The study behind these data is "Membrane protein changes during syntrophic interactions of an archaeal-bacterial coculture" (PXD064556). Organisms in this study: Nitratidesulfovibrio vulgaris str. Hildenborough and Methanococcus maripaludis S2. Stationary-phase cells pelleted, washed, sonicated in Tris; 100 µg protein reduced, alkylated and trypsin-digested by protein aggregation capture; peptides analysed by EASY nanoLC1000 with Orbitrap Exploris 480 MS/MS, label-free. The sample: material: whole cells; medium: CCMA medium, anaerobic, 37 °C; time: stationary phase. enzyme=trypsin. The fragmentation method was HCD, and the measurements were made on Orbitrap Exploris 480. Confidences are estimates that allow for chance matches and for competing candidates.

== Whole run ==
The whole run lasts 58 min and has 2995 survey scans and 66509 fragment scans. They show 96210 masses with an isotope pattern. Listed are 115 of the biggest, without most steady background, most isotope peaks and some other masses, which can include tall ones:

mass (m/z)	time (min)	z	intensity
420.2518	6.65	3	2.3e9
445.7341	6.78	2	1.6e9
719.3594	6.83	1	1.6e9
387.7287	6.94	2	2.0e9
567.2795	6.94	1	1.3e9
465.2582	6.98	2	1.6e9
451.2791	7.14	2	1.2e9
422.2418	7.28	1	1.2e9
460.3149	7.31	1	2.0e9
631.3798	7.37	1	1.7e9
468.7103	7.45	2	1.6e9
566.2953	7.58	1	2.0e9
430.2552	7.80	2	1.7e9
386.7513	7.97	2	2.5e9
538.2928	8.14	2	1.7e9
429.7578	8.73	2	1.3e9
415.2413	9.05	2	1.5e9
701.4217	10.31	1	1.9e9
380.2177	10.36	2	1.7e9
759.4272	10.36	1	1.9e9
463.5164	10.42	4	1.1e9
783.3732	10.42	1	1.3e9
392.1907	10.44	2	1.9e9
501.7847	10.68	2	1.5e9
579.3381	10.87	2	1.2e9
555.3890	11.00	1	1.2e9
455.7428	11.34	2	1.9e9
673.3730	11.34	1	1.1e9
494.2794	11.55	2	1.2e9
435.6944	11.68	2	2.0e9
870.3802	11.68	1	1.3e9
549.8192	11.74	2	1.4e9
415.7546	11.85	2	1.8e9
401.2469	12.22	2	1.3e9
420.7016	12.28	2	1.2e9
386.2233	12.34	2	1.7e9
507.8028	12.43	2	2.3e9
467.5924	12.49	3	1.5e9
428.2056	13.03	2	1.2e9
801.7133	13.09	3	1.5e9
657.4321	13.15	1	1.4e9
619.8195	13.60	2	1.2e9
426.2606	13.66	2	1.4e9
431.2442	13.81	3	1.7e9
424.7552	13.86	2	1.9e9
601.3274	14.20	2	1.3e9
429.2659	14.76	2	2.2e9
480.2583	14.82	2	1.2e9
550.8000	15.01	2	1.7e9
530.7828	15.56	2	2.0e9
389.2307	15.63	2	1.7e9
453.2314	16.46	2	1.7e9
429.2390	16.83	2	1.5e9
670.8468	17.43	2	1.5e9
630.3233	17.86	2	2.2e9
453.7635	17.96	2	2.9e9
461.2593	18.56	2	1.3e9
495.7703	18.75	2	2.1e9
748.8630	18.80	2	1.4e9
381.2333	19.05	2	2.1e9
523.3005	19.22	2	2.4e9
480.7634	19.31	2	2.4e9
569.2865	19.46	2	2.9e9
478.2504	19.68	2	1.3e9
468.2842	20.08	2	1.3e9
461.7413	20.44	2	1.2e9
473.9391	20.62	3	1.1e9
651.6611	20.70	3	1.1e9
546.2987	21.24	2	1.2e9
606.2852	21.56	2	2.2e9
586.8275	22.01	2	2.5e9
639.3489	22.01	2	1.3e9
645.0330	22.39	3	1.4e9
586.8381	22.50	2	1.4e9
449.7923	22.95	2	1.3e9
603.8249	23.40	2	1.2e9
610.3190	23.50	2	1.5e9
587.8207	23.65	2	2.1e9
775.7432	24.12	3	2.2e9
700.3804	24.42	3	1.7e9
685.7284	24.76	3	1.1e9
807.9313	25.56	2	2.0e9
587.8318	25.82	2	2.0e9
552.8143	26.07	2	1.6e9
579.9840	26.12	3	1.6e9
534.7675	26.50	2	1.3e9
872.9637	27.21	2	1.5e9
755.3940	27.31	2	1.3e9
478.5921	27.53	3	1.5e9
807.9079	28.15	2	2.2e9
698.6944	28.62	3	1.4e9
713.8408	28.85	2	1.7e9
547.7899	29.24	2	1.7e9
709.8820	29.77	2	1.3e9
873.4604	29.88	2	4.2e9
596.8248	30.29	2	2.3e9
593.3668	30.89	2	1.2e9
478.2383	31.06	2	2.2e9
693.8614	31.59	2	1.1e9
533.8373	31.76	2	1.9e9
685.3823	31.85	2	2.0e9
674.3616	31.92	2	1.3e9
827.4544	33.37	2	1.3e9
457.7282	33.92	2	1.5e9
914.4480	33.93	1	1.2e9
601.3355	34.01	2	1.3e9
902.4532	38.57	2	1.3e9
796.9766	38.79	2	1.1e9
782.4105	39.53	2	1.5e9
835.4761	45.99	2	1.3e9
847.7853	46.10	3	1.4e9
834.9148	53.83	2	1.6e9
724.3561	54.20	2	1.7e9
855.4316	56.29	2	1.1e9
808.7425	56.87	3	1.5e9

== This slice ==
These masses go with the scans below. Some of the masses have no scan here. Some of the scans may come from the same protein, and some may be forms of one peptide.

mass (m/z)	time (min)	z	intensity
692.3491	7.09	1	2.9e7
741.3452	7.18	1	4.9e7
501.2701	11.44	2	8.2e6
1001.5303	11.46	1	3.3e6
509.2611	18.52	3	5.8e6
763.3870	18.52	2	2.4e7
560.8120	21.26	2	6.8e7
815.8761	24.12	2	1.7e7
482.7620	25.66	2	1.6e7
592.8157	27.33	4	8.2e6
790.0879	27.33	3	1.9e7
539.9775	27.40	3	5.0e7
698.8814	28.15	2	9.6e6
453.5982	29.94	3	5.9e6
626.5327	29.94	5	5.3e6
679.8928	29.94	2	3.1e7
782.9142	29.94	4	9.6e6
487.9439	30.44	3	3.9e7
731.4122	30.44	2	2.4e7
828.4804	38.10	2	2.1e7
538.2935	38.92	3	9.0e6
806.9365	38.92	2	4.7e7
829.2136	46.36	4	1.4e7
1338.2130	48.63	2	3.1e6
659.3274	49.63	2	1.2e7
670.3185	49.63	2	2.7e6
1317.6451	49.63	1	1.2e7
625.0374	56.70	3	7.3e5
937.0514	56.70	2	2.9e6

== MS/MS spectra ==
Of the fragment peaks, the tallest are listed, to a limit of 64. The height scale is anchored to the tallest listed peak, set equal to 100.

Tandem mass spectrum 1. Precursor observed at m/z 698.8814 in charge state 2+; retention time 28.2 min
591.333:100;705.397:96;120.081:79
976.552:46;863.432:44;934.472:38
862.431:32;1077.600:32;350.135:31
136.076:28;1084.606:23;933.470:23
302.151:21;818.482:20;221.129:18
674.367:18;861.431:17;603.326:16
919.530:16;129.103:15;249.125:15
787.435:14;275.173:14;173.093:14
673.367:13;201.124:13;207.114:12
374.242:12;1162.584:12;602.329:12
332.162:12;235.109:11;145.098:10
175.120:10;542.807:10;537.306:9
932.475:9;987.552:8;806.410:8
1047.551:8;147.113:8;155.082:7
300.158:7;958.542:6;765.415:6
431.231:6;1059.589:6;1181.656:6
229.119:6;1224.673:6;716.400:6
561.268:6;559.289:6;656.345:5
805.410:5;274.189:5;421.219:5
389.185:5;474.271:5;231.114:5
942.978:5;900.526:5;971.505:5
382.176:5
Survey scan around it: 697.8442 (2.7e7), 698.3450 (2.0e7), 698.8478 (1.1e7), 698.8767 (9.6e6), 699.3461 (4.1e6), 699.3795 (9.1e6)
Labelled peaks: 147.113 -> y1 +K, 275.173 -> y3 +GA, 374.242 -> y4 +V, 537.306 -> y5 +Y, 705.397 -> y7 +PA, 818.482 -> y8 +L, 919.530 -> y9 +T, 976.552 -> y10 +G, 1077.600 -> y11 +T, 1224.673 -> y12 +F, 173.093 -> b2 +AT, 129.103 -> y1-H2O, 201.124 -> y2-NH3, 958.542 -> y10-H2O, 1059.589 -> y11-H2O, 155.082 -> b2-H2O, 302.151 -> b3-H2O, 561.268 -> b6-H2O, 145.098 -> a2, 221.129 -> int TF-CO, 231.114 -> int TF-H2O, 249.125 -> int TF, 332.162 -> int PAY, 431.231 -> int PAYV, 559.289 -> int PAYVGA, 120.081 -> Imm-F, 136.076 -> Imm-Y
Call: ATFTGTLPAYVGAK
Confidence: almost certain
Protein: 3-isopropylmalate dehydratase large subunit (leuC, Q726X4, Nitratidesulfovibrio vulgaris)
Likely also present: YADLAGMAGEAVAR, 2+, precursor 697.84. Ions: 175.120 -> y1, 235.109 -> b2, 350.135 -> b3, 602.329 -> y6, 673.367 -> y7, 861.431 -> y9

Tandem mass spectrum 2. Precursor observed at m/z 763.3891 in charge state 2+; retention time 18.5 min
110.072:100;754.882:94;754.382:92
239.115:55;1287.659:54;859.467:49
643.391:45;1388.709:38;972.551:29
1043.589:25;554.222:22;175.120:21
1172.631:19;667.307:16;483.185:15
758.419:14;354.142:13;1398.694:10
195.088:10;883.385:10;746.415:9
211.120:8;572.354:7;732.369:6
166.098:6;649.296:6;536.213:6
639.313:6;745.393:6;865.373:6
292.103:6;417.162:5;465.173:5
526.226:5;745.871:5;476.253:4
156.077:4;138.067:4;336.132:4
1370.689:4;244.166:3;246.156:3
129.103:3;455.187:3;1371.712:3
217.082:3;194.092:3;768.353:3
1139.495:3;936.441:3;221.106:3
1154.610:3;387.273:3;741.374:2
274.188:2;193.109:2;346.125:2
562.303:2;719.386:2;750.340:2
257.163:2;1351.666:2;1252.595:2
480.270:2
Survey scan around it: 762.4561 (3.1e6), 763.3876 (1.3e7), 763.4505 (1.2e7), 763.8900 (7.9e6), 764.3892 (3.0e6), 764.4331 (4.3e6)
Labelled peaks: 175.120 -> y1 +R, 274.188 -> y2 +V, 387.273 -> y3 +I, 572.354 -> y5 +GQ, 643.391 -> y6 +A, 758.419 -> y7 +D, 859.467 -> y8 +T, 972.551 -> y9 +I, 1043.589 -> y10 +A, 1172.631 -> y11 +E, 1287.659 -> y12 +D, 1388.709 -> y13 +T, 239.115 -> b2 +HT, 354.142 -> b3 +D, 483.185 -> b4 +E, 554.222 -> b5 +A, 667.307 -> b6 +I, 768.353 -> b7 +T, 883.385 -> b8 +D, 1139.495 -> b11 +AGQ, 1252.595 -> b12 +I, 1351.666 -> b13 +V, 257.163 -> y2-NH3, 1154.610 -> y11-H2O, 1370.689 -> y13-H2O, 221.106 -> b2-H2O, 336.132 -> b3-H2O, 465.173 -> b4-H2O, 536.213 -> b5-H2O, 649.296 -> b6-H2O, 750.340 -> b7-H2O, 865.373 -> b8-H2O, 211.120 -> a2, 455.187 -> a4, 526.226 -> a5, 639.313 -> a6, 754.382 -> p-H2O²⁺, 217.082 -> int TD, 346.125 -> int TDE, 417.162 -> int TDEA, 110.072 -> Imm-H, 754.882 -> p-H2O²⁺+i
Call: HTDEAITDAGQIVR
Confidence: almost certain
Protein: 3-isopropylmalate dehydratase large subunit (leuC, Q726X4, Nitratidesulfovibrio vulgaris)

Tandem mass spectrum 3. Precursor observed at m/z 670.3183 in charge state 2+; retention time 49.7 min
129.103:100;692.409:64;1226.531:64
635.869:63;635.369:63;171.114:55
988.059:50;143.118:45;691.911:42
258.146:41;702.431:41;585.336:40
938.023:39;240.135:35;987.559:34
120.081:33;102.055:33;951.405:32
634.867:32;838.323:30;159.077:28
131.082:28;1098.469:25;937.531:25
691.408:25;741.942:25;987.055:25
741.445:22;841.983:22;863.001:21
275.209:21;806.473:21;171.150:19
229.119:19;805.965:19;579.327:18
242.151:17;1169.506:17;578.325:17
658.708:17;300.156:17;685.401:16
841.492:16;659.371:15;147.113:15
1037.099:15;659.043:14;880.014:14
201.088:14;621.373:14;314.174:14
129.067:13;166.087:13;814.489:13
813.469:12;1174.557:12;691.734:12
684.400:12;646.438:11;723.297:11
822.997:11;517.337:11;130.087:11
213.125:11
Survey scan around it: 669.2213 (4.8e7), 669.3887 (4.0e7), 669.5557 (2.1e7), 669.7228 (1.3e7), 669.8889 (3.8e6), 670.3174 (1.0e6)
Labelled peaks: 166.087 -> y1 +F, 838.323 -> y7, 951.405 -> y8 +I, 1098.469 -> y9 +F, 1169.506 -> y10 +A, 1226.531 -> y11 +G, 171.114 -> b2 +IG, 242.151 -> b3 +A, 1174.557 -> b11, 143.118 -> a2, 120.081 -> Imm-F
Call: IGAFIDSYGLDF + a sodium ion in place of a proton (+21.982 Da) (site open)
Confidence: highly likely
Protein: NADP-dependent malic enzyme-related protein (DVU_0414, Q72F04, Nitratidesulfovibrio vulgaris)

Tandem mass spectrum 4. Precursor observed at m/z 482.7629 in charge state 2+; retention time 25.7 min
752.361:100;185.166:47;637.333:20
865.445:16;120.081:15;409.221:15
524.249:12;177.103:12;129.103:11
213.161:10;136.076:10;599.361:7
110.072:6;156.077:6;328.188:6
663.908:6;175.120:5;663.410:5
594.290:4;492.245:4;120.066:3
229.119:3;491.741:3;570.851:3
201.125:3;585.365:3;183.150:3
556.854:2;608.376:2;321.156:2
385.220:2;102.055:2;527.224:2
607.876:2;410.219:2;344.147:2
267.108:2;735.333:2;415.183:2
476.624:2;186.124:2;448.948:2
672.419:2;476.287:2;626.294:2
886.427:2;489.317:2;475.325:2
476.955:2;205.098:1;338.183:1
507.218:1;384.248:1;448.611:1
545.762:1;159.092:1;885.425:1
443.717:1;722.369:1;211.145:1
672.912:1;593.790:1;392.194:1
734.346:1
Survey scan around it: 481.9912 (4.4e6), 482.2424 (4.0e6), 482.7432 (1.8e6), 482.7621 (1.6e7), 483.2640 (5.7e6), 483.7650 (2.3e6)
Labelled peaks: 175.120 -> y1 +R, 338.183 -> y2 +Y, 409.221 -> y3 +A, 524.249 -> y4 +D, 637.333 -> y5 +L, 752.361 -> y6 +D, 865.445 -> y7 +I, 213.161 -> b2 +VI, 328.188 -> b3 +D, 321.156 -> y2-NH3, 392.194 -> y3-NH3, 507.218 -> y4-NH3, 734.346 -> y6-H2O, 735.333 -> y6-NH3, 185.166 -> a2, 201.125 -> int ID-CO, 229.119 -> int ID, 344.147 -> int DLD, 415.183 -> int DLDA, 136.076 -> Imm-Y
Call: VIDLDAYR
Confidence: almost certain
Protein: NADP-dependent malic enzyme-related protein (DVU_0414, Q72F04, Nitratidesulfovibrio vulgaris)

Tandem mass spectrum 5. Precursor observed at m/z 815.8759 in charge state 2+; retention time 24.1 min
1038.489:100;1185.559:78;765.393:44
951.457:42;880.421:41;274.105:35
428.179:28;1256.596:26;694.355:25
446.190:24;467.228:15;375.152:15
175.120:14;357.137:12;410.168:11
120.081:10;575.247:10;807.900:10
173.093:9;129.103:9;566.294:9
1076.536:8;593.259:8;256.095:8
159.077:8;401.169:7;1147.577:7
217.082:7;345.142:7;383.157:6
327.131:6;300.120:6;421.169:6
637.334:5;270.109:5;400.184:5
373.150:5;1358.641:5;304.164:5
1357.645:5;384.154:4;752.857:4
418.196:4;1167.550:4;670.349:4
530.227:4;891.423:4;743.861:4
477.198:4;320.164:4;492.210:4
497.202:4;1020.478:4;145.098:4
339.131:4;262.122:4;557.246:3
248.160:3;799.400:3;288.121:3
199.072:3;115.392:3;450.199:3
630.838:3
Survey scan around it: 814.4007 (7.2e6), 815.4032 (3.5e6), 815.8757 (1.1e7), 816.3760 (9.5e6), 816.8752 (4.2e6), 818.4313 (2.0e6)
Labelled peaks: 175.120 -> y1 +R, 304.164 -> y2 +E, 467.228 -> y3 +Y, 566.294 -> y4 +V, 637.334 -> y5 +A, 694.355 -> y6 +G, 765.393 -> y7 +A, 880.421 -> y8 +D, 951.457 -> y9 +A, 1038.489 -> y10 +S, 1185.559 -> y11 +F, 1256.596 -> y12 +A, 1357.645 -> y13 +T, 159.077 -> b2 +TG, 274.105 -> b3 +D, 375.152 -> b4 +T, 446.190 -> b5 +A, 593.259 -> b6 +F, 450.199 -> y3-NH3, 1020.478 -> y10-H2O, 1167.550 -> y11-H2O, 256.095 -> b3-H2O, 428.179 -> b5-H2O, 575.247 -> b6-H2O, 418.196 -> a5, 145.098 -> int TA-CO, 173.093 -> int TA, 199.072 -> int DT-H2O, 217.082 -> int DT, 270.109 -> int DTA-H2O, 288.121 -> int DTA, 320.164 -> int TAF, 345.142 -> int GDTA, 120.081 -> Imm-F, 1358.641 -> y13+i
Call: TGDTAFSADAGAVYER
Confidence: almost certain
Protein: 3-isopropylmalate dehydratase large subunit (leuC, Q726X4, Nitratidesulfovibrio vulgaris)

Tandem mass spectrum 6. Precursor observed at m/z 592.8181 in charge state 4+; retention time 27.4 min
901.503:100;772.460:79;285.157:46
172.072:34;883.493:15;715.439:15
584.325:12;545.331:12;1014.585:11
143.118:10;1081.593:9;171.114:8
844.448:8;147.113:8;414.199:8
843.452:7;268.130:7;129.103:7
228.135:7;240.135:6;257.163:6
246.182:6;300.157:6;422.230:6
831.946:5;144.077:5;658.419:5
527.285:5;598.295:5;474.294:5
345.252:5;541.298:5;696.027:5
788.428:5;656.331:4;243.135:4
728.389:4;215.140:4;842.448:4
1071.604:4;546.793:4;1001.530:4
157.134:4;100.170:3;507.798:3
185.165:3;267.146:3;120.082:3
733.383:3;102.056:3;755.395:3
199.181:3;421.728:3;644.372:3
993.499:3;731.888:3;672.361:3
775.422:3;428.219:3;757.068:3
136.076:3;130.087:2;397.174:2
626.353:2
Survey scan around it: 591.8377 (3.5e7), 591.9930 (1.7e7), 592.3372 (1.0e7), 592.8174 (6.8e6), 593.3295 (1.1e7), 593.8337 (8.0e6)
Labelled peaks: 147.113 -> y1 +K, 246.182 -> y2 +V, 644.372 -> y6, 1001.530 -> y9 +DIE, 728.389 -> y13²⁺, 993.499 -> y17²⁺, 733.383 -> y19³⁺ +LV, 757.068 -> y20³⁺ +A, 171.114 -> b2 +VA, 129.103 -> y1-H2O, 130.087 -> y1-NH3, 143.118 -> a2, 102.056 -> Imm-E, 120.082 -> Imm-F
Call: VALVMDHFTPQKDIEAAQQVK
Confidence: highly likely
Protein: 3-isopropylmalate dehydratase large subunit (leuC, Q726X4, Nitratidesulfovibrio vulgaris)
Likely also present: NGLEGGLAEVVK, 2+, precursor 593.33. Ions: 172.072 -> b2, 285.157 -> b3, 345.252 -> y3, 414.199 -> b4, 474.294 -> y4, 545.331 -> y5, 658.419 -> y6, 715.439 -> y7, 772.460 -> y8, 901.503 -> y9, 1014.585 -> y10, 1071.604 -> y11

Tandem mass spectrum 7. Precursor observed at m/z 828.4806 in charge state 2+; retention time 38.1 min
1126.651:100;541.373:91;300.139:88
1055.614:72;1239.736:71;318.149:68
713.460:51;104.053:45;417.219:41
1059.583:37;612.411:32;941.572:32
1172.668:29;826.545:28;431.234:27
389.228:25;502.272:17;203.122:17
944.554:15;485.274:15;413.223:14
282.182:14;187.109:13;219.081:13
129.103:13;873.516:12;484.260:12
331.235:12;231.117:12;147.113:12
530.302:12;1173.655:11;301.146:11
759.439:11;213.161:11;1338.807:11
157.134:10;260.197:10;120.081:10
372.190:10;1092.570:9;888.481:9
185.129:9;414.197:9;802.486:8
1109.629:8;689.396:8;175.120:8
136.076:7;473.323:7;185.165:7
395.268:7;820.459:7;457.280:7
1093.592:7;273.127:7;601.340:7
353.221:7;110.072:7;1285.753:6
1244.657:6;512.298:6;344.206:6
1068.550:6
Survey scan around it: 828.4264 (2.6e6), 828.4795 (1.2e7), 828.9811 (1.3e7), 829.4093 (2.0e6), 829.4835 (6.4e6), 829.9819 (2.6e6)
Labelled peaks: 147.113 -> y1 +K, 260.197 -> y2 +I, 331.235 -> y3 +A, 541.373 -> y5 +PL, 612.411 -> y6 +A, 713.460 -> y7 +T, 826.545 -> y8 +I, 941.572 -> y9 +D, 1055.614 -> y10 +N, 1126.651 -> y11 +A, 1239.736 -> y12 +L, 1338.807 -> y13 +V, 187.109 -> b2 +VS, 318.149 -> b3 +M, 417.219 -> b4 +V, 530.302 -> b5 +L, 601.340 -> b6 +A, 129.103 -> y1-H2O, 1109.629 -> y11-NH3, 300.139 -> b3-H2O, 512.298 -> b5-H2O, 157.134 -> int LA-CO, 185.129 -> int LA, 185.165 -> int VL-CO, 203.122 -> int MV-CO, 213.161 -> int VL, 219.081 -> int SM, 231.117 -> int MV, 282.182 -> int APL, 353.221 -> int APLA, 395.268 -> int PLAI, 414.197 -> int LAND, 431.234 -> int SMVL, 104.053 -> Imm-M
Call: VSMVLANDITAPLAIK
Confidence: almost certain
Protein: 3-isopropylmalate dehydratase large subunit (leuC, Q726X4, Nitratidesulfovibrio vulgaris)

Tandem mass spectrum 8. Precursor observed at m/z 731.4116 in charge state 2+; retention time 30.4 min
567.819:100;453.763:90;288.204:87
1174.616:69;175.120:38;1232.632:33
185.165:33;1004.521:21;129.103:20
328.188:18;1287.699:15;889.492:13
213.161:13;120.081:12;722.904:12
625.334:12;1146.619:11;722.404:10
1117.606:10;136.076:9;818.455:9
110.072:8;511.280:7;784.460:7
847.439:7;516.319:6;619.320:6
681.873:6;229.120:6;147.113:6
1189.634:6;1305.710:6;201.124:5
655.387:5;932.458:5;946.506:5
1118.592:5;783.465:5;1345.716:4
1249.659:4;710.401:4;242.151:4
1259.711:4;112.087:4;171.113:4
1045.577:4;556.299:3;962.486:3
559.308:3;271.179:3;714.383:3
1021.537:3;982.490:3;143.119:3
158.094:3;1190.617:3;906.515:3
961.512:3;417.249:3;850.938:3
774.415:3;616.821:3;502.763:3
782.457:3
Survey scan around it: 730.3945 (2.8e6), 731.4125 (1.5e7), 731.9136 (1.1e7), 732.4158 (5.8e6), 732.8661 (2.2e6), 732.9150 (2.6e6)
Relative to scan 4, this peptide measures about 497.30 Da heavier. Shared peaks include scan 4's b2, b3 and y1. Shifted by that mass: scan 4's y3 to 906.515 (y7 here), y6 to 1249.659 (y10 here).
Labelled peaks: 175.120 -> y1 +R, 288.204 -> y2 +L, 417.249 -> y3 +E, 516.319 -> y4 +V, 906.515 -> y7 +AYR, 453.763 -> y7²⁺, 511.280 -> y8²⁺ +D, 567.819 -> y9²⁺ +L, 1249.659 -> y10 +D, 625.334 -> y10²⁺, 681.873 -> y11²⁺ +I, 213.161 -> b2 +VI, 328.188 -> b3 +D, 556.299 -> b5 +LD, 946.506 -> b8 +AYR, 1045.577 -> b9 +V, 1174.616 -> b10 +E, 1287.699 -> b11 +L, 158.094 -> y1-NH3, 271.179 -> y2-NH3, 655.387 -> y5-NH3, 818.455 -> y6-NH3, 889.492 -> y7-NH3, 1004.521 -> y8-NH3, 502.763 -> y8-NH3²⁺, 1117.606 -> y9-NH3, 559.308 -> y9-NH3²⁺, 1232.632 -> y10-NH3, 616.821 -> y10-NH3²⁺, 1345.716 -> y11-NH3, 185.165 -> a2, 1146.619 -> a10, 1259.711 -> a11, 722.404 -> p-H2O²⁺, 201.124 -> int ID-CO, 229.120 -> int ID, 112.087 -> Imm-R-NH3, 136.076 -> Imm-Y, 722.904 -> p-H2O²⁺+i
Call: VIDLDAYRVELR
Confidence: almost certain
Protein: NADP-dependent malic enzyme-related protein (DVU_0414, Q72F04, Nitratidesulfovibrio vulgaris)

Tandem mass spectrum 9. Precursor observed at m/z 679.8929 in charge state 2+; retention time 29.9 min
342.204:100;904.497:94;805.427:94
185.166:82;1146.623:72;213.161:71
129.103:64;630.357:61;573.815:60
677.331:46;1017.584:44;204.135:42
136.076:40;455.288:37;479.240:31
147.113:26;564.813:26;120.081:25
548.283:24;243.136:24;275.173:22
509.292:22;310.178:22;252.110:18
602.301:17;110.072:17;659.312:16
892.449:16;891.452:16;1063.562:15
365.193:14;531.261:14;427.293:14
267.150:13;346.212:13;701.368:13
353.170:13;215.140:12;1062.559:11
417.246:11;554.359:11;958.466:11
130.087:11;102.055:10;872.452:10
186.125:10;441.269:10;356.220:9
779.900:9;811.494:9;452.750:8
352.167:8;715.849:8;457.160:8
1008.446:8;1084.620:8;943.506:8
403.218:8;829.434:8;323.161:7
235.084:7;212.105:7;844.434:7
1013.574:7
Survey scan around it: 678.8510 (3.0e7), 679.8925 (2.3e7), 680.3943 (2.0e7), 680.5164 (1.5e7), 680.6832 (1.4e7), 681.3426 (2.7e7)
Labelled peaks: 147.113 -> y1 +K, 204.135 -> y2 +G, 275.173 -> y3 +A, 346.212 -> y4 +A, 417.246 -> y5 +A, 548.283 -> y6 +M, 677.331 -> y7 +E, 805.427 -> y8 +K, 403.218 -> y8²⁺, 904.497 -> y9 +V, 452.750 -> y9²⁺, 1017.584 -> y10 +I, 509.292 -> y10²⁺, 1146.623 -> y11 +E, 573.815 -> y11²⁺, 630.357 -> y12²⁺ +L, 213.161 -> b2 +VL, 342.204 -> b3 +E, 455.288 -> b4 +I, 554.359 -> b5 +V, 811.494 -> b7 +KE, 1013.574 -> b9 +MA, 1084.620 -> b10 +A, 129.103 -> y1-H2O, 130.087 -> y1-NH3, 186.125 -> y2-H2O, 531.261 -> y6-NH3, 564.813 -> y11-H2O²⁺, 185.166 -> a2, 427.293 -> a4, 215.140 -> int LE-CO, 243.136 -> int LE, 356.220 -> int LEI, 102.055 -> Imm-E
Call: VLEIVKEMAAAGK
Confidence: highly likely

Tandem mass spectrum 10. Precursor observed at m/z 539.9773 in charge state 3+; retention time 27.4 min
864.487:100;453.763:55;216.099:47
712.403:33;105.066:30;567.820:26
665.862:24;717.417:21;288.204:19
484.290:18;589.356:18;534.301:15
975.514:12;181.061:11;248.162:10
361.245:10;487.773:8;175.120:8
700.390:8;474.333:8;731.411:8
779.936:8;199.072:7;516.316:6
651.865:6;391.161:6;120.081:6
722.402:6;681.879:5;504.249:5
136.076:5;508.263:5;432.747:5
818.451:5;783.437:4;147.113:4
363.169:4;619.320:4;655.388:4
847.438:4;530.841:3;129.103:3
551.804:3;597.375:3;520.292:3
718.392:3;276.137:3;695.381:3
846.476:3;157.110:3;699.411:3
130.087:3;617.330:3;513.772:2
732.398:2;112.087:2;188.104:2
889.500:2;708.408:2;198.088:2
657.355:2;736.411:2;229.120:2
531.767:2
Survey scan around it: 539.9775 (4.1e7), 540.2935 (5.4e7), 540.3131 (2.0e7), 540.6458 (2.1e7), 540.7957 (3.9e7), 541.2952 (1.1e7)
Relative to scan 8, this peptide measures about 156.10 Da heavier. Recurring here: scan 8's y1, y2, y4, y7²⁺, y9²⁺ and y11²⁺. Moved by the same mass: scan 8's b3 to 484.290 (b4 here), b5 to 712.403 (b6 here).
Labelled peaks: 175.120 -> y1 +R, 288.204 -> y2 +L, 516.316 -> y4 +VE, 453.763 -> y7²⁺ +AYR, 567.820 -> y9²⁺ +LD, 681.879 -> y11²⁺ +ID, 731.411 -> y12²⁺ +V, 484.290 -> b4, 597.375 -> b5 +L, 712.403 -> b6 +D, 783.437 -> b7 +A, 551.804 -> b9²⁺ +YR, 665.862 -> b11²⁺ +VE, 722.402 -> b12²⁺ +L, 157.110 -> y1-H2O, 655.388 -> y5-NH3, 818.451 -> y6-NH3, 889.500 -> y7-NH3, 695.381 -> b6-NH3, 657.355 -> b11-NH3²⁺, 534.301 -> p-NH3³⁺, 112.087 -> Imm-R-NH3, 136.076 -> Imm-Y
Call: RVIDLDAYRVELR
Confidence: almost certain
Protein: NADP-dependent malic enzyme-related protein (DVU_0414, Q72F04, Nitratidesulfovibrio vulgaris)
Likely also present: SQFQDLLTK, 2+, precursor 540.29. Ions: 147.113 -> y1, 216.099 -> b2, 248.162 -> y2, 361.245 -> y3, 363.169 -> b3, 474.333 -> y4, 589.356 -> y5, 717.417 -> y6, 864.487 -> y7

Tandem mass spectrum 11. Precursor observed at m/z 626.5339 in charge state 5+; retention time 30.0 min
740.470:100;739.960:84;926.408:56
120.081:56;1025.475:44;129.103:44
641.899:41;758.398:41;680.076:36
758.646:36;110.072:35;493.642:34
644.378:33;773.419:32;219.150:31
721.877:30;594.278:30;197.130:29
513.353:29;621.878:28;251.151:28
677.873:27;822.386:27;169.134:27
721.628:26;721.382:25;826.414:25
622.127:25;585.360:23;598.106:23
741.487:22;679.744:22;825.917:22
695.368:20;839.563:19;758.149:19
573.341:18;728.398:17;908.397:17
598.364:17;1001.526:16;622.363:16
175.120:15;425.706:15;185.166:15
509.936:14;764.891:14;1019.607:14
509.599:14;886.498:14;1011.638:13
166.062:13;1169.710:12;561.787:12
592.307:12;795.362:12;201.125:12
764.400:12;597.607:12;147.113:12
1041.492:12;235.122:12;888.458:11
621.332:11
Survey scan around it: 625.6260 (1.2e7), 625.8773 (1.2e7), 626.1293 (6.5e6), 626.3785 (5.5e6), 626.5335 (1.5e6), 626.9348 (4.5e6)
Against scan 6, this peptide measures about 760.39 Da heavier. Shared peaks include scan 6's y1, y6, y9 and y13²⁺.
Labelled peaks: 147.113 -> y1 +K, 573.341 -> y5, 644.378 -> y6 +A, 773.419 -> y7 +E, 886.498 -> y8 +I, 1001.526 -> y9 +D, 677.873 -> y12²⁺ +PQK, 728.398 -> y13²⁺ +T, 695.368 -> b12²⁺, 509.599 -> b13³⁺ +H, 592.307 -> b15³⁺ +FT, 129.103 -> y1-H2O, 219.150 -> a2, 110.072 -> Imm-H, 120.081 -> Imm-F, 509.936 -> b13³⁺+i
Call: VFDKDRVALVMDHFTPQKDIEAAQQVK
Confidence: highly likely
Protein: 3-isopropylmalate dehydratase large subunit (leuC, Q726X4, Nitratidesulfovibrio vulgaris)
Likely also present: IVGEHGDSMVPVISATAVGGIPIKR, 4+, precursor 626.60. Ions: 175.120 -> y1, 513.353 -> y4, 795.362 -> b8, 926.408 -> b9, 1011.638 -> y10, 1025.475 -> b10, 1169.710 -> y12

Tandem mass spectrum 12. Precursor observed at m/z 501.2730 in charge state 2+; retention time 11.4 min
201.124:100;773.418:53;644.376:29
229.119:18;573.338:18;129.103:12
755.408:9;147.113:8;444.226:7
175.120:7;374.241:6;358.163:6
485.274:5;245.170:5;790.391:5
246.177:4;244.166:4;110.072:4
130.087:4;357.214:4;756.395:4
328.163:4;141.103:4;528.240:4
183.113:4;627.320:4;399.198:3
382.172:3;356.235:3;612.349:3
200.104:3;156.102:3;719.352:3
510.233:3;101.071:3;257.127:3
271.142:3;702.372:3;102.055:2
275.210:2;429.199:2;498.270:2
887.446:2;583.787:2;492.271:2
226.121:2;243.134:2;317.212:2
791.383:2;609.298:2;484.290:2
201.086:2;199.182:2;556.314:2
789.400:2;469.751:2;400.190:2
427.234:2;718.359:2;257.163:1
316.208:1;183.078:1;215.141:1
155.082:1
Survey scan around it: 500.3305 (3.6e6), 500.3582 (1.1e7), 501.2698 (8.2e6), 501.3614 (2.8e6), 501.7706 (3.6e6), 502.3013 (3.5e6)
Compared with scan 11, the neutral mass is about 2127.10 Da lighter. Shared peaks include that scan's y1, y5, y6 and y7.
Labelled peaks: 147.113 -> y1 +K, 374.241 -> y3 +QV, 573.338 -> y5 +AQ, 644.376 -> y6 +A, 773.418 -> y7 +E, 229.119 -> b2 +DI, 358.163 -> b3 +E, 429.199 -> b4 +A, 129.103 -> y1-H2O, 130.087 -> y1-NH3, 357.214 -> y3-NH3, 484.290 -> y4-H2O, 485.274 -> y4-NH3, 556.314 -> y5-NH3, 755.408 -> y7-H2O, 756.395 -> y7-NH3, 201.124 -> a2, 183.078 -> int EA-H2O, 200.104 -> int AQ, 201.086 -> int EA, 215.141 -> int IE-CO, 243.134 -> int IE, 257.127 -> int QQ, 271.142 -> int AAQ, 328.163 -> int AQQ, 399.198 -> int AAQQ, 427.234 -> int AQQV, 101.071 -> Imm-Q, 102.055 -> Imm-E
Call: DIEAAQQVK
Confidence: almost certain
Protein: 3-isopropylmalate dehydratase large subunit (leuC, Q726X4, Nitratidesulfovibrio vulgaris)

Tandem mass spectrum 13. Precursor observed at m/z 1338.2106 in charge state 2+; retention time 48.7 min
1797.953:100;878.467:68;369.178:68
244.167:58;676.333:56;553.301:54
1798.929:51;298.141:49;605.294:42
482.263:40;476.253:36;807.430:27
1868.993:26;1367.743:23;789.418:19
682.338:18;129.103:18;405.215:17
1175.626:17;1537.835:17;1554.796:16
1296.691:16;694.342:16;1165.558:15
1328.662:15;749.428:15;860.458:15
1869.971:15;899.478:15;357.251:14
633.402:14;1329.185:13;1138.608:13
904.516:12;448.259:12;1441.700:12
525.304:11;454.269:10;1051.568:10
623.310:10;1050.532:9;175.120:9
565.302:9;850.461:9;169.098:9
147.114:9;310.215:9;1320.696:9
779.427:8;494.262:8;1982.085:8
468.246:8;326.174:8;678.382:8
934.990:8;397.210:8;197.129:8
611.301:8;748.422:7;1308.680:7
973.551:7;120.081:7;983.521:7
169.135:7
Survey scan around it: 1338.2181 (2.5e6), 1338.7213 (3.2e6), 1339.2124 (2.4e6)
Labelled peaks: 147.114 -> y1 +K, 244.167 -> y2 +P, 357.251 -> y3 +I, 633.402 -> y5 +YI, 748.422 -> y6 +D, 904.516 -> y8 +GV, 1138.608 -> y10 +SF, 1296.691 -> y12 +SA, 1367.743 -> y13 +A, 1537.835 -> y15 +GL, 1797.953 -> y17 +PY, 899.478 -> y17²⁺, 1868.993 -> y18 +A, 934.990 -> y18²⁺, 1982.085 -> y19 +L, 1175.626 -> y23²⁺, 326.174 -> b3 +EPV, 494.262 -> b5 +PA, 623.310 -> b6 +E, 694.342 -> b7 +A, 807.430 -> b8 +L, 878.467 -> b9 +A, 1308.680 -> b13, 129.103 -> y1-H2O, 405.215 -> b4-H2O, 476.253 -> b5-H2O, 605.294 -> b6-H2O, 676.333 -> b7-H2O, 789.418 -> b8-H2O, 860.458 -> b9-H2O, 169.098 -> int PA, 169.135 -> int PV-CO, 197.129 -> int PV, 298.141 -> int PAE, 369.178 -> int PAEA, 397.210 -> int VPAE, 482.263 -> int PAEAL, 553.301 -> int PAEALA, 565.302 -> int PVPAEA, 120.081 -> Imm-F
Call: EPVPAEALAPYGLASASFGVDYIIPK
Confidence: almost certain
Protein: NADP-dependent malic enzyme-related protein (DVU_0414, Q72F04, Nitratidesulfovibrio vulgaris)

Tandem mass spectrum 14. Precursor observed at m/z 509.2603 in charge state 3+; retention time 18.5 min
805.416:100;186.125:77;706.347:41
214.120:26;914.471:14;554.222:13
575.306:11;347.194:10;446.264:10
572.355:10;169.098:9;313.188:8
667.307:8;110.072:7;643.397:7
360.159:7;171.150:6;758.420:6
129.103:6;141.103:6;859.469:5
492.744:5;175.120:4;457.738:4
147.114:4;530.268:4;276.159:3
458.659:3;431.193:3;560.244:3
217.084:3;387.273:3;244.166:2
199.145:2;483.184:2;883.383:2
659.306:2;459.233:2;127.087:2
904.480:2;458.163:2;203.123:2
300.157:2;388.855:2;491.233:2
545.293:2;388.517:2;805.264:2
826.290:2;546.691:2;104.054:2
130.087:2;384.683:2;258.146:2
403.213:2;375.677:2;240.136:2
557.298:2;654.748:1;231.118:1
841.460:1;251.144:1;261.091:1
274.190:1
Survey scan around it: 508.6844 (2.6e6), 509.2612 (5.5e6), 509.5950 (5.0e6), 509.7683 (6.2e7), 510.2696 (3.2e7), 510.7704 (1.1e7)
Same neutral mass as scan 2, in a different charge state and at about the same time. The peaks in common include scan 2's b8, y1, y2, y3, y5, y6, y7 and y8.
Labelled peaks: 175.120 -> y1 +R, 274.190 -> y2 +V, 387.273 -> y3 +I, 572.355 -> y5 +GQ, 643.397 -> y6 +A, 758.420 -> y7 +D, 859.469 -> y8 +T, 483.184 -> b4, 554.222 -> b5 +A, 667.307 -> b6 +I, 384.683 -> b7²⁺ +T, 883.383 -> b8 +D, 841.460 -> y8-H2O, 375.677 -> b7-H2O²⁺, 110.072 -> Imm-H
Call: HTDEAITDAGQIVR
Confidence: almost certain
Protein: 3-isopropylmalate dehydratase large subunit (leuC, Q726X4, Nitratidesulfovibrio vulgaris)
Likely also present: NVVMEVAEK, 2+, precursor 509.77. Ions: 147.114 -> y1, 214.120 -> b2, 276.159 -> y2, 313.188 -> b3, 347.194 -> y3, 446.264 -> y4, 575.306 -> y5, 706.347 -> y6, 805.416 -> y7, 904.480 -> y8

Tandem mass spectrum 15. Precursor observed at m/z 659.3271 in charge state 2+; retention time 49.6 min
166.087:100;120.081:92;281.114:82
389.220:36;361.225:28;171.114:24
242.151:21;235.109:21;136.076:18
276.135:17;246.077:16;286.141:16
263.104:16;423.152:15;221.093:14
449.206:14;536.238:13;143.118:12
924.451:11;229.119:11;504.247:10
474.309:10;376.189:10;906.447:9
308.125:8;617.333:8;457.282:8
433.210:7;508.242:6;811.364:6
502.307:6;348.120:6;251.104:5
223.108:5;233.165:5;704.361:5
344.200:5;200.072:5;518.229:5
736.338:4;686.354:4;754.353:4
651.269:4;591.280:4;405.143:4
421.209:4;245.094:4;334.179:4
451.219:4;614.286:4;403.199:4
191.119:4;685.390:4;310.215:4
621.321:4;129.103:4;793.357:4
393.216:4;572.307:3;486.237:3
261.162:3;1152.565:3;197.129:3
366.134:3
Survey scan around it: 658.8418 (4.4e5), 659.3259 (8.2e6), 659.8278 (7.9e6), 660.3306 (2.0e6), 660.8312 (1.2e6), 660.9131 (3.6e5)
Against scan 3, the neutral mass is about 21.98 Da lighter. Recurring here: scan 3's b2, b3 and y1. Shifted by that mass: that scan's b11 to 1152.565.
Labelled peaks: 166.087 -> y1 +F, 281.114 -> y2 +D, 451.219 -> y4 +GL, 614.286 -> y5 +Y, 171.114 -> b2 +IG, 242.151 -> b3 +A, 389.220 -> b4 +F, 502.307 -> b5 +I, 617.333 -> b6 +D, 704.361 -> b7 +S, 924.451 -> b9 +YG, 1152.565 -> b11 +LD, 263.104 -> y2-H2O, 376.189 -> y3-H2O, 433.210 -> y4-H2O, 686.354 -> b7-H2O, 906.447 -> b9-H2O, 143.118 -> a2, 361.225 -> a4, 474.309 -> a5, 221.093 -> int YG, 223.108 -> int SY-CO, 229.119 -> int ID, 233.165 -> int FI-CO, 251.104 -> int SY, 261.162 -> int FI, 276.135 -> int GAF, 286.141 -> int GLD, 308.125 -> int SYG, 334.179 -> int YGL, 348.120 -> int DSY-H2O, 366.134 -> int DSY, 421.209 -> int SYGL, 423.152 -> int DSYG, 449.206 -> int YGLD, 120.081 -> Imm-F, 136.076 -> Imm-Y
Call: IGAFIDSYGLDF
Confidence: almost certain
Protein: NADP-dependent malic enzyme-related protein (DVU_0414, Q72F04, Nitratidesulfovibrio vulgaris)

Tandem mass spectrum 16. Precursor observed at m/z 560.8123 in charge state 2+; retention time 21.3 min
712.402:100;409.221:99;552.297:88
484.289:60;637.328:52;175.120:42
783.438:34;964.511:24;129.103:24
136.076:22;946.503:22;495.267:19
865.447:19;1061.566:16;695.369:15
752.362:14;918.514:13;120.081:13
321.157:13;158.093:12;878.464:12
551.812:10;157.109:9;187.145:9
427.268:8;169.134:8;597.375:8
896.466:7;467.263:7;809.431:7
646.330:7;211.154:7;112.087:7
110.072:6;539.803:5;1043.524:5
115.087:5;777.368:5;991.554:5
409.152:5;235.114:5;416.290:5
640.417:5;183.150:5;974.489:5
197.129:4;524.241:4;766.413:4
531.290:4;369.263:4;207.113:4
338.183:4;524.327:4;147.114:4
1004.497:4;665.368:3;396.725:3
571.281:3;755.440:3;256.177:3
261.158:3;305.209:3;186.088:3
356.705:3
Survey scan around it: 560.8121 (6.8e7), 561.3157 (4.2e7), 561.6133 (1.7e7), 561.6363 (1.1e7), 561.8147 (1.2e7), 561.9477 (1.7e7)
Relative to scan 4, the neutral mass is about 156.10 Da heavier. Shared peaks include that scan's y1, y2, y3, y5, y6 and y7. Moved by the same mass: that scan's b2 to 369.263 (b3 here), b3 to 484.289 (b4 here).
Labelled peaks: 175.120 -> y1 +R, 338.183 -> y2 +Y, 409.221 -> y3 +A, 637.328 -> y5 +LD, 752.362 -> y6 +D, 865.447 -> y7 +I, 964.511 -> y8 +V, 256.177 -> b2 +RV, 369.263 -> b3 +I, 484.289 -> b4 +D, 597.375 -> b5 +L, 712.402 -> b6 +D, 356.705 -> b6²⁺, 783.438 -> b7 +A, 946.503 -> b8 +Y, 157.109 -> y1-H2O, 158.093 -> y1-NH3, 321.157 -> y2-NH3, 467.263 -> b4-NH3, 695.369 -> b6-NH3, 766.413 -> b7-NH3, 755.440 -> a7, 918.514 -> a8, 552.297 -> p-NH3²⁺, 112.087 -> Imm-R-NH3, 136.076 -> Imm-Y
Call: RVIDLDAYR
Confidence: almost certain
Protein: NADP-dependent malic enzyme-related protein (DVU_0414, Q72F04, Nitratidesulfovibrio vulgaris)
Likely also present: GQKIPIFSGSGLPHNK, 3+, precursor 560.65. Ions: 147.114 -> y1, 186.088 -> b2, 261.158 -> y2, 427.268 -> b4, 495.267 -> y4, 809.431 -> y8, 896.466 -> y9, 1043.524 -> y10

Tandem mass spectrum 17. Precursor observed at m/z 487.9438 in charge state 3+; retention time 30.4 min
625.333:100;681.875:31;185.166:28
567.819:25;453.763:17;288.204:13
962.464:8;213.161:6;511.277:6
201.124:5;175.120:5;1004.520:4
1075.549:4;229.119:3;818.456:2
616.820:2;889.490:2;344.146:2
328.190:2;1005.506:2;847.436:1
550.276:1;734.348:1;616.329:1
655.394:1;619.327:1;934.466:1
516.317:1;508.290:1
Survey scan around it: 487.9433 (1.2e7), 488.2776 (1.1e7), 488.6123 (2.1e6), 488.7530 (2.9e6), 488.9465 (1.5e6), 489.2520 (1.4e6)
Same neutral mass as scan 8, in a different charge state and at about the same time. The peaks in common include scan 8's y1, y2, y4, y7²⁺, y8²⁺, y9²⁺, y10²⁺ and y11²⁺.
Labelled peaks: 175.120 -> y1 +R, 288.204 -> y2 +L, 516.317 -> y4 +VE, 453.763 -> y7²⁺ +AYR, 511.277 -> y8²⁺ +D, 567.819 -> y9²⁺ +L, 625.333 -> y10²⁺ +D, 681.875 -> y11²⁺ +I, 213.161 -> b2 +VI, 328.190 -> b3 +D, 655.394 -> y5-NH3, 818.456 -> y6-NH3, 889.490 -> y7-NH3, 1004.520 -> y8-NH3, 616.329 -> y10-H2O²⁺, 616.820 -> y10-NH3²⁺, 185.166 -> a2, 201.124 -> int ID-CO, 229.119 -> int ID, 344.146 -> int DLD
Call: VIDLDAYRVELR
Confidence: almost certain
Protein: NADP-dependent malic enzyme-related protein (DVU_0414, Q72F04, Nitratidesulfovibrio vulgaris)

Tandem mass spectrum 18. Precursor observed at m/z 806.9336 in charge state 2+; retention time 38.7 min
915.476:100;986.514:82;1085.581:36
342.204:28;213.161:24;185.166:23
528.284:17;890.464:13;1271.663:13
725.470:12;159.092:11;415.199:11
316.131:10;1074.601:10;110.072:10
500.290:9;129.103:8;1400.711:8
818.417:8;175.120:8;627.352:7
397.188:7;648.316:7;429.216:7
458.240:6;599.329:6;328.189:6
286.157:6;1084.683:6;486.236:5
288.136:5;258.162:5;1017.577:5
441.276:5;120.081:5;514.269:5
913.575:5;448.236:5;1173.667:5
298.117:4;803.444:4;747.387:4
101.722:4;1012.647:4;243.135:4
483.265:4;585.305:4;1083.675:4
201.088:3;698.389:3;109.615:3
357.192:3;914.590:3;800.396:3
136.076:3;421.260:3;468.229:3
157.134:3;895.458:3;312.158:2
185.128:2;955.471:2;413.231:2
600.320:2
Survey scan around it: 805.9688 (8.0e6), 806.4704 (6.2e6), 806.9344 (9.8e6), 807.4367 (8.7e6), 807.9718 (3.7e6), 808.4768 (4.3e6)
Labelled peaks: 175.120 -> y1 +R, 448.236 -> y4 +AAM, 648.316 -> y6 +AE, 747.387 -> y7 +V, 818.417 -> y8 +A, 915.476 -> y9 +P, 458.240 -> y9²⁺, 986.514 -> y10 +A, 1085.581 -> y11 +V, 1271.663 -> y12 +W, 1400.711 -> y13 +E, 213.161 -> b2 +VI, 342.204 -> b3 +E, 528.284 -> b4 +W, 627.352 -> b5 +V, 698.389 -> b6 +A, 185.166 -> a2, 500.290 -> a4, 201.088 -> int AE, 243.135 -> int IE, 258.162 -> int WV-CO, 286.157 -> int WV, 288.136 -> int EW-CO, 316.131 -> int EW, 357.192 -> int WVA, 397.188 -> int EWV-H2O, 415.199 -> int EWV, 429.216 -> int IEW, 486.236 -> int EWVA, 159.092 -> Imm-W
Call: VIEWVAPAVAEAAMR
Confidence: almost certain
Protein: NADP-dependent malic enzyme-related protein (DVU_0414, Q72F04, Nitratidesulfovibrio vulgaris)

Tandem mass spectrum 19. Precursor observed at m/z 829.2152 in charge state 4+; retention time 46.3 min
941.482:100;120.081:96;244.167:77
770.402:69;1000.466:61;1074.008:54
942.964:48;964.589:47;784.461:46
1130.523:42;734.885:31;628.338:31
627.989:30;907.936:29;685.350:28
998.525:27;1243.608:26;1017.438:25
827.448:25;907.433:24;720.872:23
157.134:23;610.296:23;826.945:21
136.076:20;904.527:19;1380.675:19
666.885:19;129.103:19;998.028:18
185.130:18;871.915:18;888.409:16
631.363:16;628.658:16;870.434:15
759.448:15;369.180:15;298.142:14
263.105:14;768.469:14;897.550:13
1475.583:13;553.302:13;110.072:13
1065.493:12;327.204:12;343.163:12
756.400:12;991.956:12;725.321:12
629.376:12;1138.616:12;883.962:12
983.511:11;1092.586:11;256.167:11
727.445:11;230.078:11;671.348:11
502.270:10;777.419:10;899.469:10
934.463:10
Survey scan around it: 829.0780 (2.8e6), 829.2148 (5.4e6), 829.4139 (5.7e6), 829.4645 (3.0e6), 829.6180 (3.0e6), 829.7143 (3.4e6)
Compared with scan 13, the neutral mass is about 638.43 Da heavier. Recurring here: scan 13's y2, y8, y10 and y17²⁺. Moved by the same mass: that scan's b3 to 964.589 (b10 here).
Labelled peaks: 244.167 -> y2 +PK, 904.527 -> y8, 1138.616 -> y10 +SF, 899.469 -> y17²⁺, 185.130 -> b2 +AL, 256.167 -> b3 +A, 327.204 -> b4 +A, 768.469 -> b8, 964.589 -> b10 +PV, 631.363 -> b13²⁺ +PAE, 666.885 -> b14²⁺ +A, 129.103 -> y1-H2O, 157.134 -> a2, 298.142 -> int PAE, 369.180 -> int PAEA, 502.270 -> int PYGLA, 553.302 -> int PAEALA, 120.081 -> Imm-F, 136.076 -> Imm-Y
Call: ALAALAKEPVPAEALAPYGLASASFGVDYIIPK
Confidence: highly likely
Protein: NADP-dependent malic enzyme-related protein (DVU_0414, Q72F04, Nitratidesulfovibrio vulgaris)
Likely also present: AIHERYGDKAEVVAINDLFDAATNFHLLEYDTNYGR, 5+, precursor 829.01. Ions: 610.296 -> y5, 725.321 -> y6, 770.402 -> b6, 1017.438 -> y8, 1130.523 -> y9, 1243.608 -> y10

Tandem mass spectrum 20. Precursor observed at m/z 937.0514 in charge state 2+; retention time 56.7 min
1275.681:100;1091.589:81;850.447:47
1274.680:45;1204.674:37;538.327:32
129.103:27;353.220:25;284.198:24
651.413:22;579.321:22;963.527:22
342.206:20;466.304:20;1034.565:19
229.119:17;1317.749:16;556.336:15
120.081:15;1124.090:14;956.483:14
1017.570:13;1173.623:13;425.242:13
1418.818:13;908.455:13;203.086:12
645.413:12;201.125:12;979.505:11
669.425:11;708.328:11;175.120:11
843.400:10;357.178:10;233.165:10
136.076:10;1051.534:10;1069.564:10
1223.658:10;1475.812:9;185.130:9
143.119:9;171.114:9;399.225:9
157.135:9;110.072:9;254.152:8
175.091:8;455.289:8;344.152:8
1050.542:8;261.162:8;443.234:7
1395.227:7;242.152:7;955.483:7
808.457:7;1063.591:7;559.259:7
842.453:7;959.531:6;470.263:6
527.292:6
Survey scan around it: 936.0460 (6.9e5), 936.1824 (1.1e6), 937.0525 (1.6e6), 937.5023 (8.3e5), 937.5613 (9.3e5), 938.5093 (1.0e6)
Labelled peaks: 175.120 -> y1 +R, 579.321 -> y5, 850.447 -> y8 +GVD, 963.527 -> y9 +I, 1034.565 -> y10 +A, 1091.589 -> y11 +G, 1204.674 -> y12 +I, 1317.749 -> y13 +L, 1418.818 -> y14 +T, 229.119 -> b2 +DL, 342.206 -> b3 +I, 455.289 -> b4 +L, 556.336 -> b5 +T, 669.425 -> b6 +L, 538.327 -> b5-H2O, 651.413 -> b6-H2O, 201.125 -> a2, 143.119 -> int IG-CO, 157.135 -> int AI-CO, 171.114 -> int IG, 185.130 -> int AI, 242.152 -> int IGA, 284.198 -> int LIG, 357.178 -> int DGAL, 136.076 -> Imm-Y
Call: DLILTLIGAIGVDGALYR
Confidence: almost certain
Protein: 3-isopropylmalate dehydratase large subunit (leuC, Q726X4, Nitratidesulfovibrio vulgaris)

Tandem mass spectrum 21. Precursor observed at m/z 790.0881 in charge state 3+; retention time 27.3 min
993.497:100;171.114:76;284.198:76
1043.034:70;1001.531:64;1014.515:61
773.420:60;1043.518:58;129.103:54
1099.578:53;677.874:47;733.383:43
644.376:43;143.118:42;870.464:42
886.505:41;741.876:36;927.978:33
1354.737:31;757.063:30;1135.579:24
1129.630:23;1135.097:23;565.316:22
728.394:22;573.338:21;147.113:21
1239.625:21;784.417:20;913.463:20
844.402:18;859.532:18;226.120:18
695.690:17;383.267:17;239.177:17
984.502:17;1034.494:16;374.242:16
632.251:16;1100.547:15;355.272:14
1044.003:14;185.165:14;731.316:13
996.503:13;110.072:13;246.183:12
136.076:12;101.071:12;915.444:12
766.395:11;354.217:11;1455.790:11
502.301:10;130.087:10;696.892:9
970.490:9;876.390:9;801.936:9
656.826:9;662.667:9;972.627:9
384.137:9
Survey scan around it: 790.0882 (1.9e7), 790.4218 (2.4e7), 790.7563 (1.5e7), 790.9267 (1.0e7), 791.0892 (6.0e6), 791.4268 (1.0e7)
The same neutral mass as scan 6, in a different charge state and at about the same time. The peaks in common include scan 6's y1, y2, y6, y9, y13²⁺, y17²⁺, y19³⁺ and y20³⁺.
Labelled peaks: 147.113 -> y1 +K, 246.183 -> y2 +V, 374.242 -> y3 +Q, 502.301 -> y4 +Q, 573.338 -> y5 +A, 644.376 -> y6 +A, 773.420 -> y7 +E, 886.505 -> y8 +I, 1001.531 -> y9 +D, 1129.630 -> y10 +K, 565.316 -> y10²⁺, 1354.737 -> y12 +PQ, 677.874 -> y12²⁺, 1455.790 -> y13 +T, 728.394 -> y13²⁺, 801.936 -> y14²⁺ +F, 870.464 -> y15²⁺ +H, 927.978 -> y16²⁺ +D, 993.497 -> y17²⁺ +M, 1043.034 -> y18²⁺ +V, 695.690 -> y18³⁺, 1099.578 -> y19²⁺ +L, 733.383 -> y19³⁺, 1135.097 -> y20²⁺ +A, 757.063 -> y20³⁺, 171.114 -> b2 +VA, 284.198 -> b3 +L, 383.267 -> b4 +V, 766.395 -> b7 +MDH, 913.463 -> b8 +F, 1014.515 -> b9 +T, 1239.625 -> b11 +PQ, 741.876 -> b13²⁺ +KD, 129.103 -> y1-H2O, 130.087 -> y1-NH3, 984.502 -> y9-NH3, 996.503 -> b9-H2O, 143.118 -> a2, 355.272 -> a4, 784.417 -> p-NH3³⁺, 226.120 -> int PQ, 354.217 -> int PQK, 384.137 -> int MDH, 101.071 -> Imm-Q, 110.072 -> Imm-H
Call: VALVMDHFTPQKDIEAAQQVK
Confidence: almost certain
Protein: 3-isopropylmalate dehydratase large subunit (leuC, Q726X4, Nitratidesulfovibrio vulgaris)

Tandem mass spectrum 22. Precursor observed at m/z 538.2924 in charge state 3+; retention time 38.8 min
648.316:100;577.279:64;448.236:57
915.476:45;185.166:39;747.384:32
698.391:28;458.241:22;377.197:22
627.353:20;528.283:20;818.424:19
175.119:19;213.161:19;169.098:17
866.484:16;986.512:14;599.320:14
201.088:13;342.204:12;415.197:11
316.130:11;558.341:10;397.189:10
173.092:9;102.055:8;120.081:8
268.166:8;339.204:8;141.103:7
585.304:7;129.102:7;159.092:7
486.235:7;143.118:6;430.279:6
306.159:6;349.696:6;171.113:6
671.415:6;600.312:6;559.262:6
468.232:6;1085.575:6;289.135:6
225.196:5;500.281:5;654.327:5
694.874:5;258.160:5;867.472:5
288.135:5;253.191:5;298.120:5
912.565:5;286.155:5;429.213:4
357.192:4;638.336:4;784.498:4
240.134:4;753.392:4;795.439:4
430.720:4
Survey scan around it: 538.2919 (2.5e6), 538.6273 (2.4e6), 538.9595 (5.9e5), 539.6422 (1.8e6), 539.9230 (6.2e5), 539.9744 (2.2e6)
Same neutral mass as scan 18, in a different charge state and at about the same time. The peaks in common include that scan's y4, y6, y7, y8, y9, y9²⁺, y10 and y11.
Labelled peaks: 175.119 -> y1 +R, 306.159 -> y2 +M, 377.197 -> y3 +A, 448.236 -> y4 +A, 577.279 -> y5 +E, 648.316 -> y6 +A, 747.384 -> y7 +V, 818.424 -> y8 +A, 915.476 -> y9 +P, 458.241 -> y9²⁺, 986.512 -> y10 +A, 1085.575 -> y11 +V, 213.161 -> b2 +VI, 342.204 -> b3 +E, 528.283 -> b4 +W, 627.353 -> b5 +V, 698.391 -> b6 +A, 795.439 -> b7 +P, 866.484 -> b8 +A, 289.135 -> y2-NH3, 559.262 -> y5-H2O, 185.166 -> a2, 141.103 -> int AP-CO, 143.118 -> int VA-CO, 169.098 -> int AP, 171.113 -> int VA, 173.092 -> int AE-CO, 201.088 -> int AE, 240.134 -> int APA, 258.160 -> int WV-CO, 268.166 -> int VAP, 286.155 -> int WV, 288.135 -> int EW-CO, 298.120 -> int EW-H2O, 316.130 -> int EW, 339.204 -> int VAPA, 357.192 -> int WVA, 397.189 -> int EWV-H2O, 415.197 -> int EWV, 429.213 -> int IEW, 486.235 -> int EWVA, 102.055 -> Imm-E, 159.092 -> Imm-W
Call: VIEWVAPAVAEAAMR
Confidence: almost certain
Protein: NADP-dependent malic enzyme-related protein (DVU_0414, Q72F04, Nitratidesulfovibrio vulgaris)

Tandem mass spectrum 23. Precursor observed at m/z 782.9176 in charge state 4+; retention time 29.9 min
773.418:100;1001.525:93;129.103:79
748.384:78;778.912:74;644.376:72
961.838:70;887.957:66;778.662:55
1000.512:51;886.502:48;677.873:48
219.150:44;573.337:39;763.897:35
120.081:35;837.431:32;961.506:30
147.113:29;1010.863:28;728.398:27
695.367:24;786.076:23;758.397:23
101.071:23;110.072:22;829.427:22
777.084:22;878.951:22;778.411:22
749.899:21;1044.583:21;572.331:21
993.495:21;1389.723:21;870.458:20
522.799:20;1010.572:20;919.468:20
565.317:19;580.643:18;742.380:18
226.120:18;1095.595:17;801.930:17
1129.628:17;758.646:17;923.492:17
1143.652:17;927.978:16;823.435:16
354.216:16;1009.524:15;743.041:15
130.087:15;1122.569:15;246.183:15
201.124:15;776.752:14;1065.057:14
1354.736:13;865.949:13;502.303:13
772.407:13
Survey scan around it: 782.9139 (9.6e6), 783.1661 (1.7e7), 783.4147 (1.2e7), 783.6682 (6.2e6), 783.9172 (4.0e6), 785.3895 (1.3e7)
Same neutral mass as scan 11, in a different charge state and at about the same time. The peaks in common include scan 11's y1, y5, y6, y7, y8, y9, y12²⁺ and y13²⁺.
Labelled peaks: 147.113 -> y1 +K, 246.183 -> y2 +V, 502.303 -> y4 +QQ, 573.337 -> y5 +A, 644.376 -> y6 +A, 773.418 -> y7 +E, 886.502 -> y8 +I, 1001.525 -> y9 +D, 1129.628 -> y10 +K, 565.317 -> y10²⁺, 1354.736 -> y12 +PQ, 677.873 -> y12²⁺, 728.398 -> y13²⁺ +T, 801.930 -> y14²⁺ +F, 870.458 -> y15²⁺ +H, 580.643 -> y15³⁺, 927.978 -> y16²⁺ +D, 993.495 -> y17²⁺ +M, 961.506 -> y25³⁺, 1044.583 -> b9, 522.799 -> b9²⁺, 1143.652 -> b10 +V, 572.331 -> b10²⁺, 1389.723 -> b12 +MD, 695.367 -> b12²⁺, 763.897 -> b13²⁺ +H, 837.431 -> b14²⁺ +F, 887.957 -> b15²⁺ +T, 1000.512 -> b17²⁺ +PQ, 748.384 -> b19³⁺ +KD, 786.076 -> b20³⁺ +I, 129.103 -> y1-H2O, 130.087 -> y1-NH3, 919.468 -> y16-NH3²⁺, 878.951 -> b15-H2O²⁺, 219.150 -> a2, 778.411 -> p-H2O⁴⁺, 778.662 -> p-NH3⁴⁺, 226.120 -> int PQ, 354.216 -> int PQK, 101.071 -> Imm-Q, 110.072 -> Imm-H, 120.081 -> Imm-F, 778.912 -> p-NH3⁴⁺+i, 961.838 -> y25³⁺+i
Call: VFDKDRVALVMDHFTPQKDIEAAQQVK
Confidence: almost certain
Protein: 3-isopropylmalate dehydratase large subunit (leuC, Q726X4, Nitratidesulfovibrio vulgaris)

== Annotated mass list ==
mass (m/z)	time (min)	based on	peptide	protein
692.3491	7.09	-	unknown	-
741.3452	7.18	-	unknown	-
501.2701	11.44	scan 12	DIEAAQQVK	leuC
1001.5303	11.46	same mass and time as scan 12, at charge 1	DIEAAQQVK	leuC
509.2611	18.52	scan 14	HTDEAITDAGQIVR	leuC
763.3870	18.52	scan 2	HTDEAITDAGQIVR	leuC
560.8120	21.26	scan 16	RVIDLDAYR	NADP-dependent malic enzyme-related protein (Q72F04)
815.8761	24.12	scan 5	TGDTAFSADAGAVYER	leuC
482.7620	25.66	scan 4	VIDLDAYR	NADP-dependent malic enzyme-related protein (Q72F04)
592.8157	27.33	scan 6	VALVMDHFTPQKDIEAAQQVK	leuC
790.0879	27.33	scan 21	VALVMDHFTPQKDIEAAQQVK	leuC
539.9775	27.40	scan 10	RVIDLDAYRVELR	NADP-dependent malic enzyme-related protein (Q72F04)
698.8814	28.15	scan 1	ATFTGTLPAYVGAK	leuC
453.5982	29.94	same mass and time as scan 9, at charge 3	VLEIVKEMAAAGK	-
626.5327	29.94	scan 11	VFDKDRVALVMDHFTPQKDIEAAQQVK	leuC
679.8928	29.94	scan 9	VLEIVKEMAAAGK	-
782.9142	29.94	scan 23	VFDKDRVALVMDHFTPQKDIEAAQQVK	leuC
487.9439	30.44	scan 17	VIDLDAYRVELR	NADP-dependent malic enzyme-related protein (Q72F04)
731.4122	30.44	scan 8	VIDLDAYRVELR	NADP-dependent malic enzyme-related protein (Q72F04)
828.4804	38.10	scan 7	VSMVLANDITAPLAIK	leuC
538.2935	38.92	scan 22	VIEWVAPAVAEAAMR	NADP-dependent malic enzyme-related protein (Q72F04)
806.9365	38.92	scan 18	VIEWVAPAVAEAAMR	NADP-dependent malic enzyme-related protein (Q72F04)
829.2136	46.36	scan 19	ALAALAKEPVPAEALAPYGLASASFGVDYIIPK	NADP-dependent malic enzyme-related protein (Q72F04)
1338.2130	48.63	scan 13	EPVPAEALAPYGLASASFGVDYIIPK	NADP-dependent malic enzyme-related protein (Q72F04)
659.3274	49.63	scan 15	IGAFIDSYGLDF	NADP-dependent malic enzyme-related protein (Q72F04)
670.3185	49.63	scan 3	IGAFIDSYGLDF, carrying a sodium ion in place of a proton (+21.982 Da) at an undetermined site	NADP-dependent malic enzyme-related protein (Q72F04)
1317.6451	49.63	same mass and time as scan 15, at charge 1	IGAFIDSYGLDF	NADP-dependent malic enzyme-related protein (Q72F04)
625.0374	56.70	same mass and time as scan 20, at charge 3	DLILTLIGAIGVDGALYR	leuC
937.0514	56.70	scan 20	DLILTLIGAIGVDGALYR	leuC

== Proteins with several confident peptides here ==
- Scans 1, 2, 5, 6, 7, 11, 12, 14, 20, 21 and 23: 8 peptides of 3-isopropylmalate dehydratase large subunit (leuC, Q726X4, Nitratidesulfovibrio vulgaris). These scans cover residues 13-26, 29-44, 54-80, 163-194 and 244-259 of its 419 residues.
- Scans 3, 4, 8, 10, 13, 15, 16, 17, 18, 19 and 22: 8 peptides of NADP-dependent malic enzyme-related protein (DVU_0414, Q72F04, Nitratidesulfovibrio vulgaris). These scans cover residues 348-380, 386-400, 406-418 and 428-439 of its 439 residues.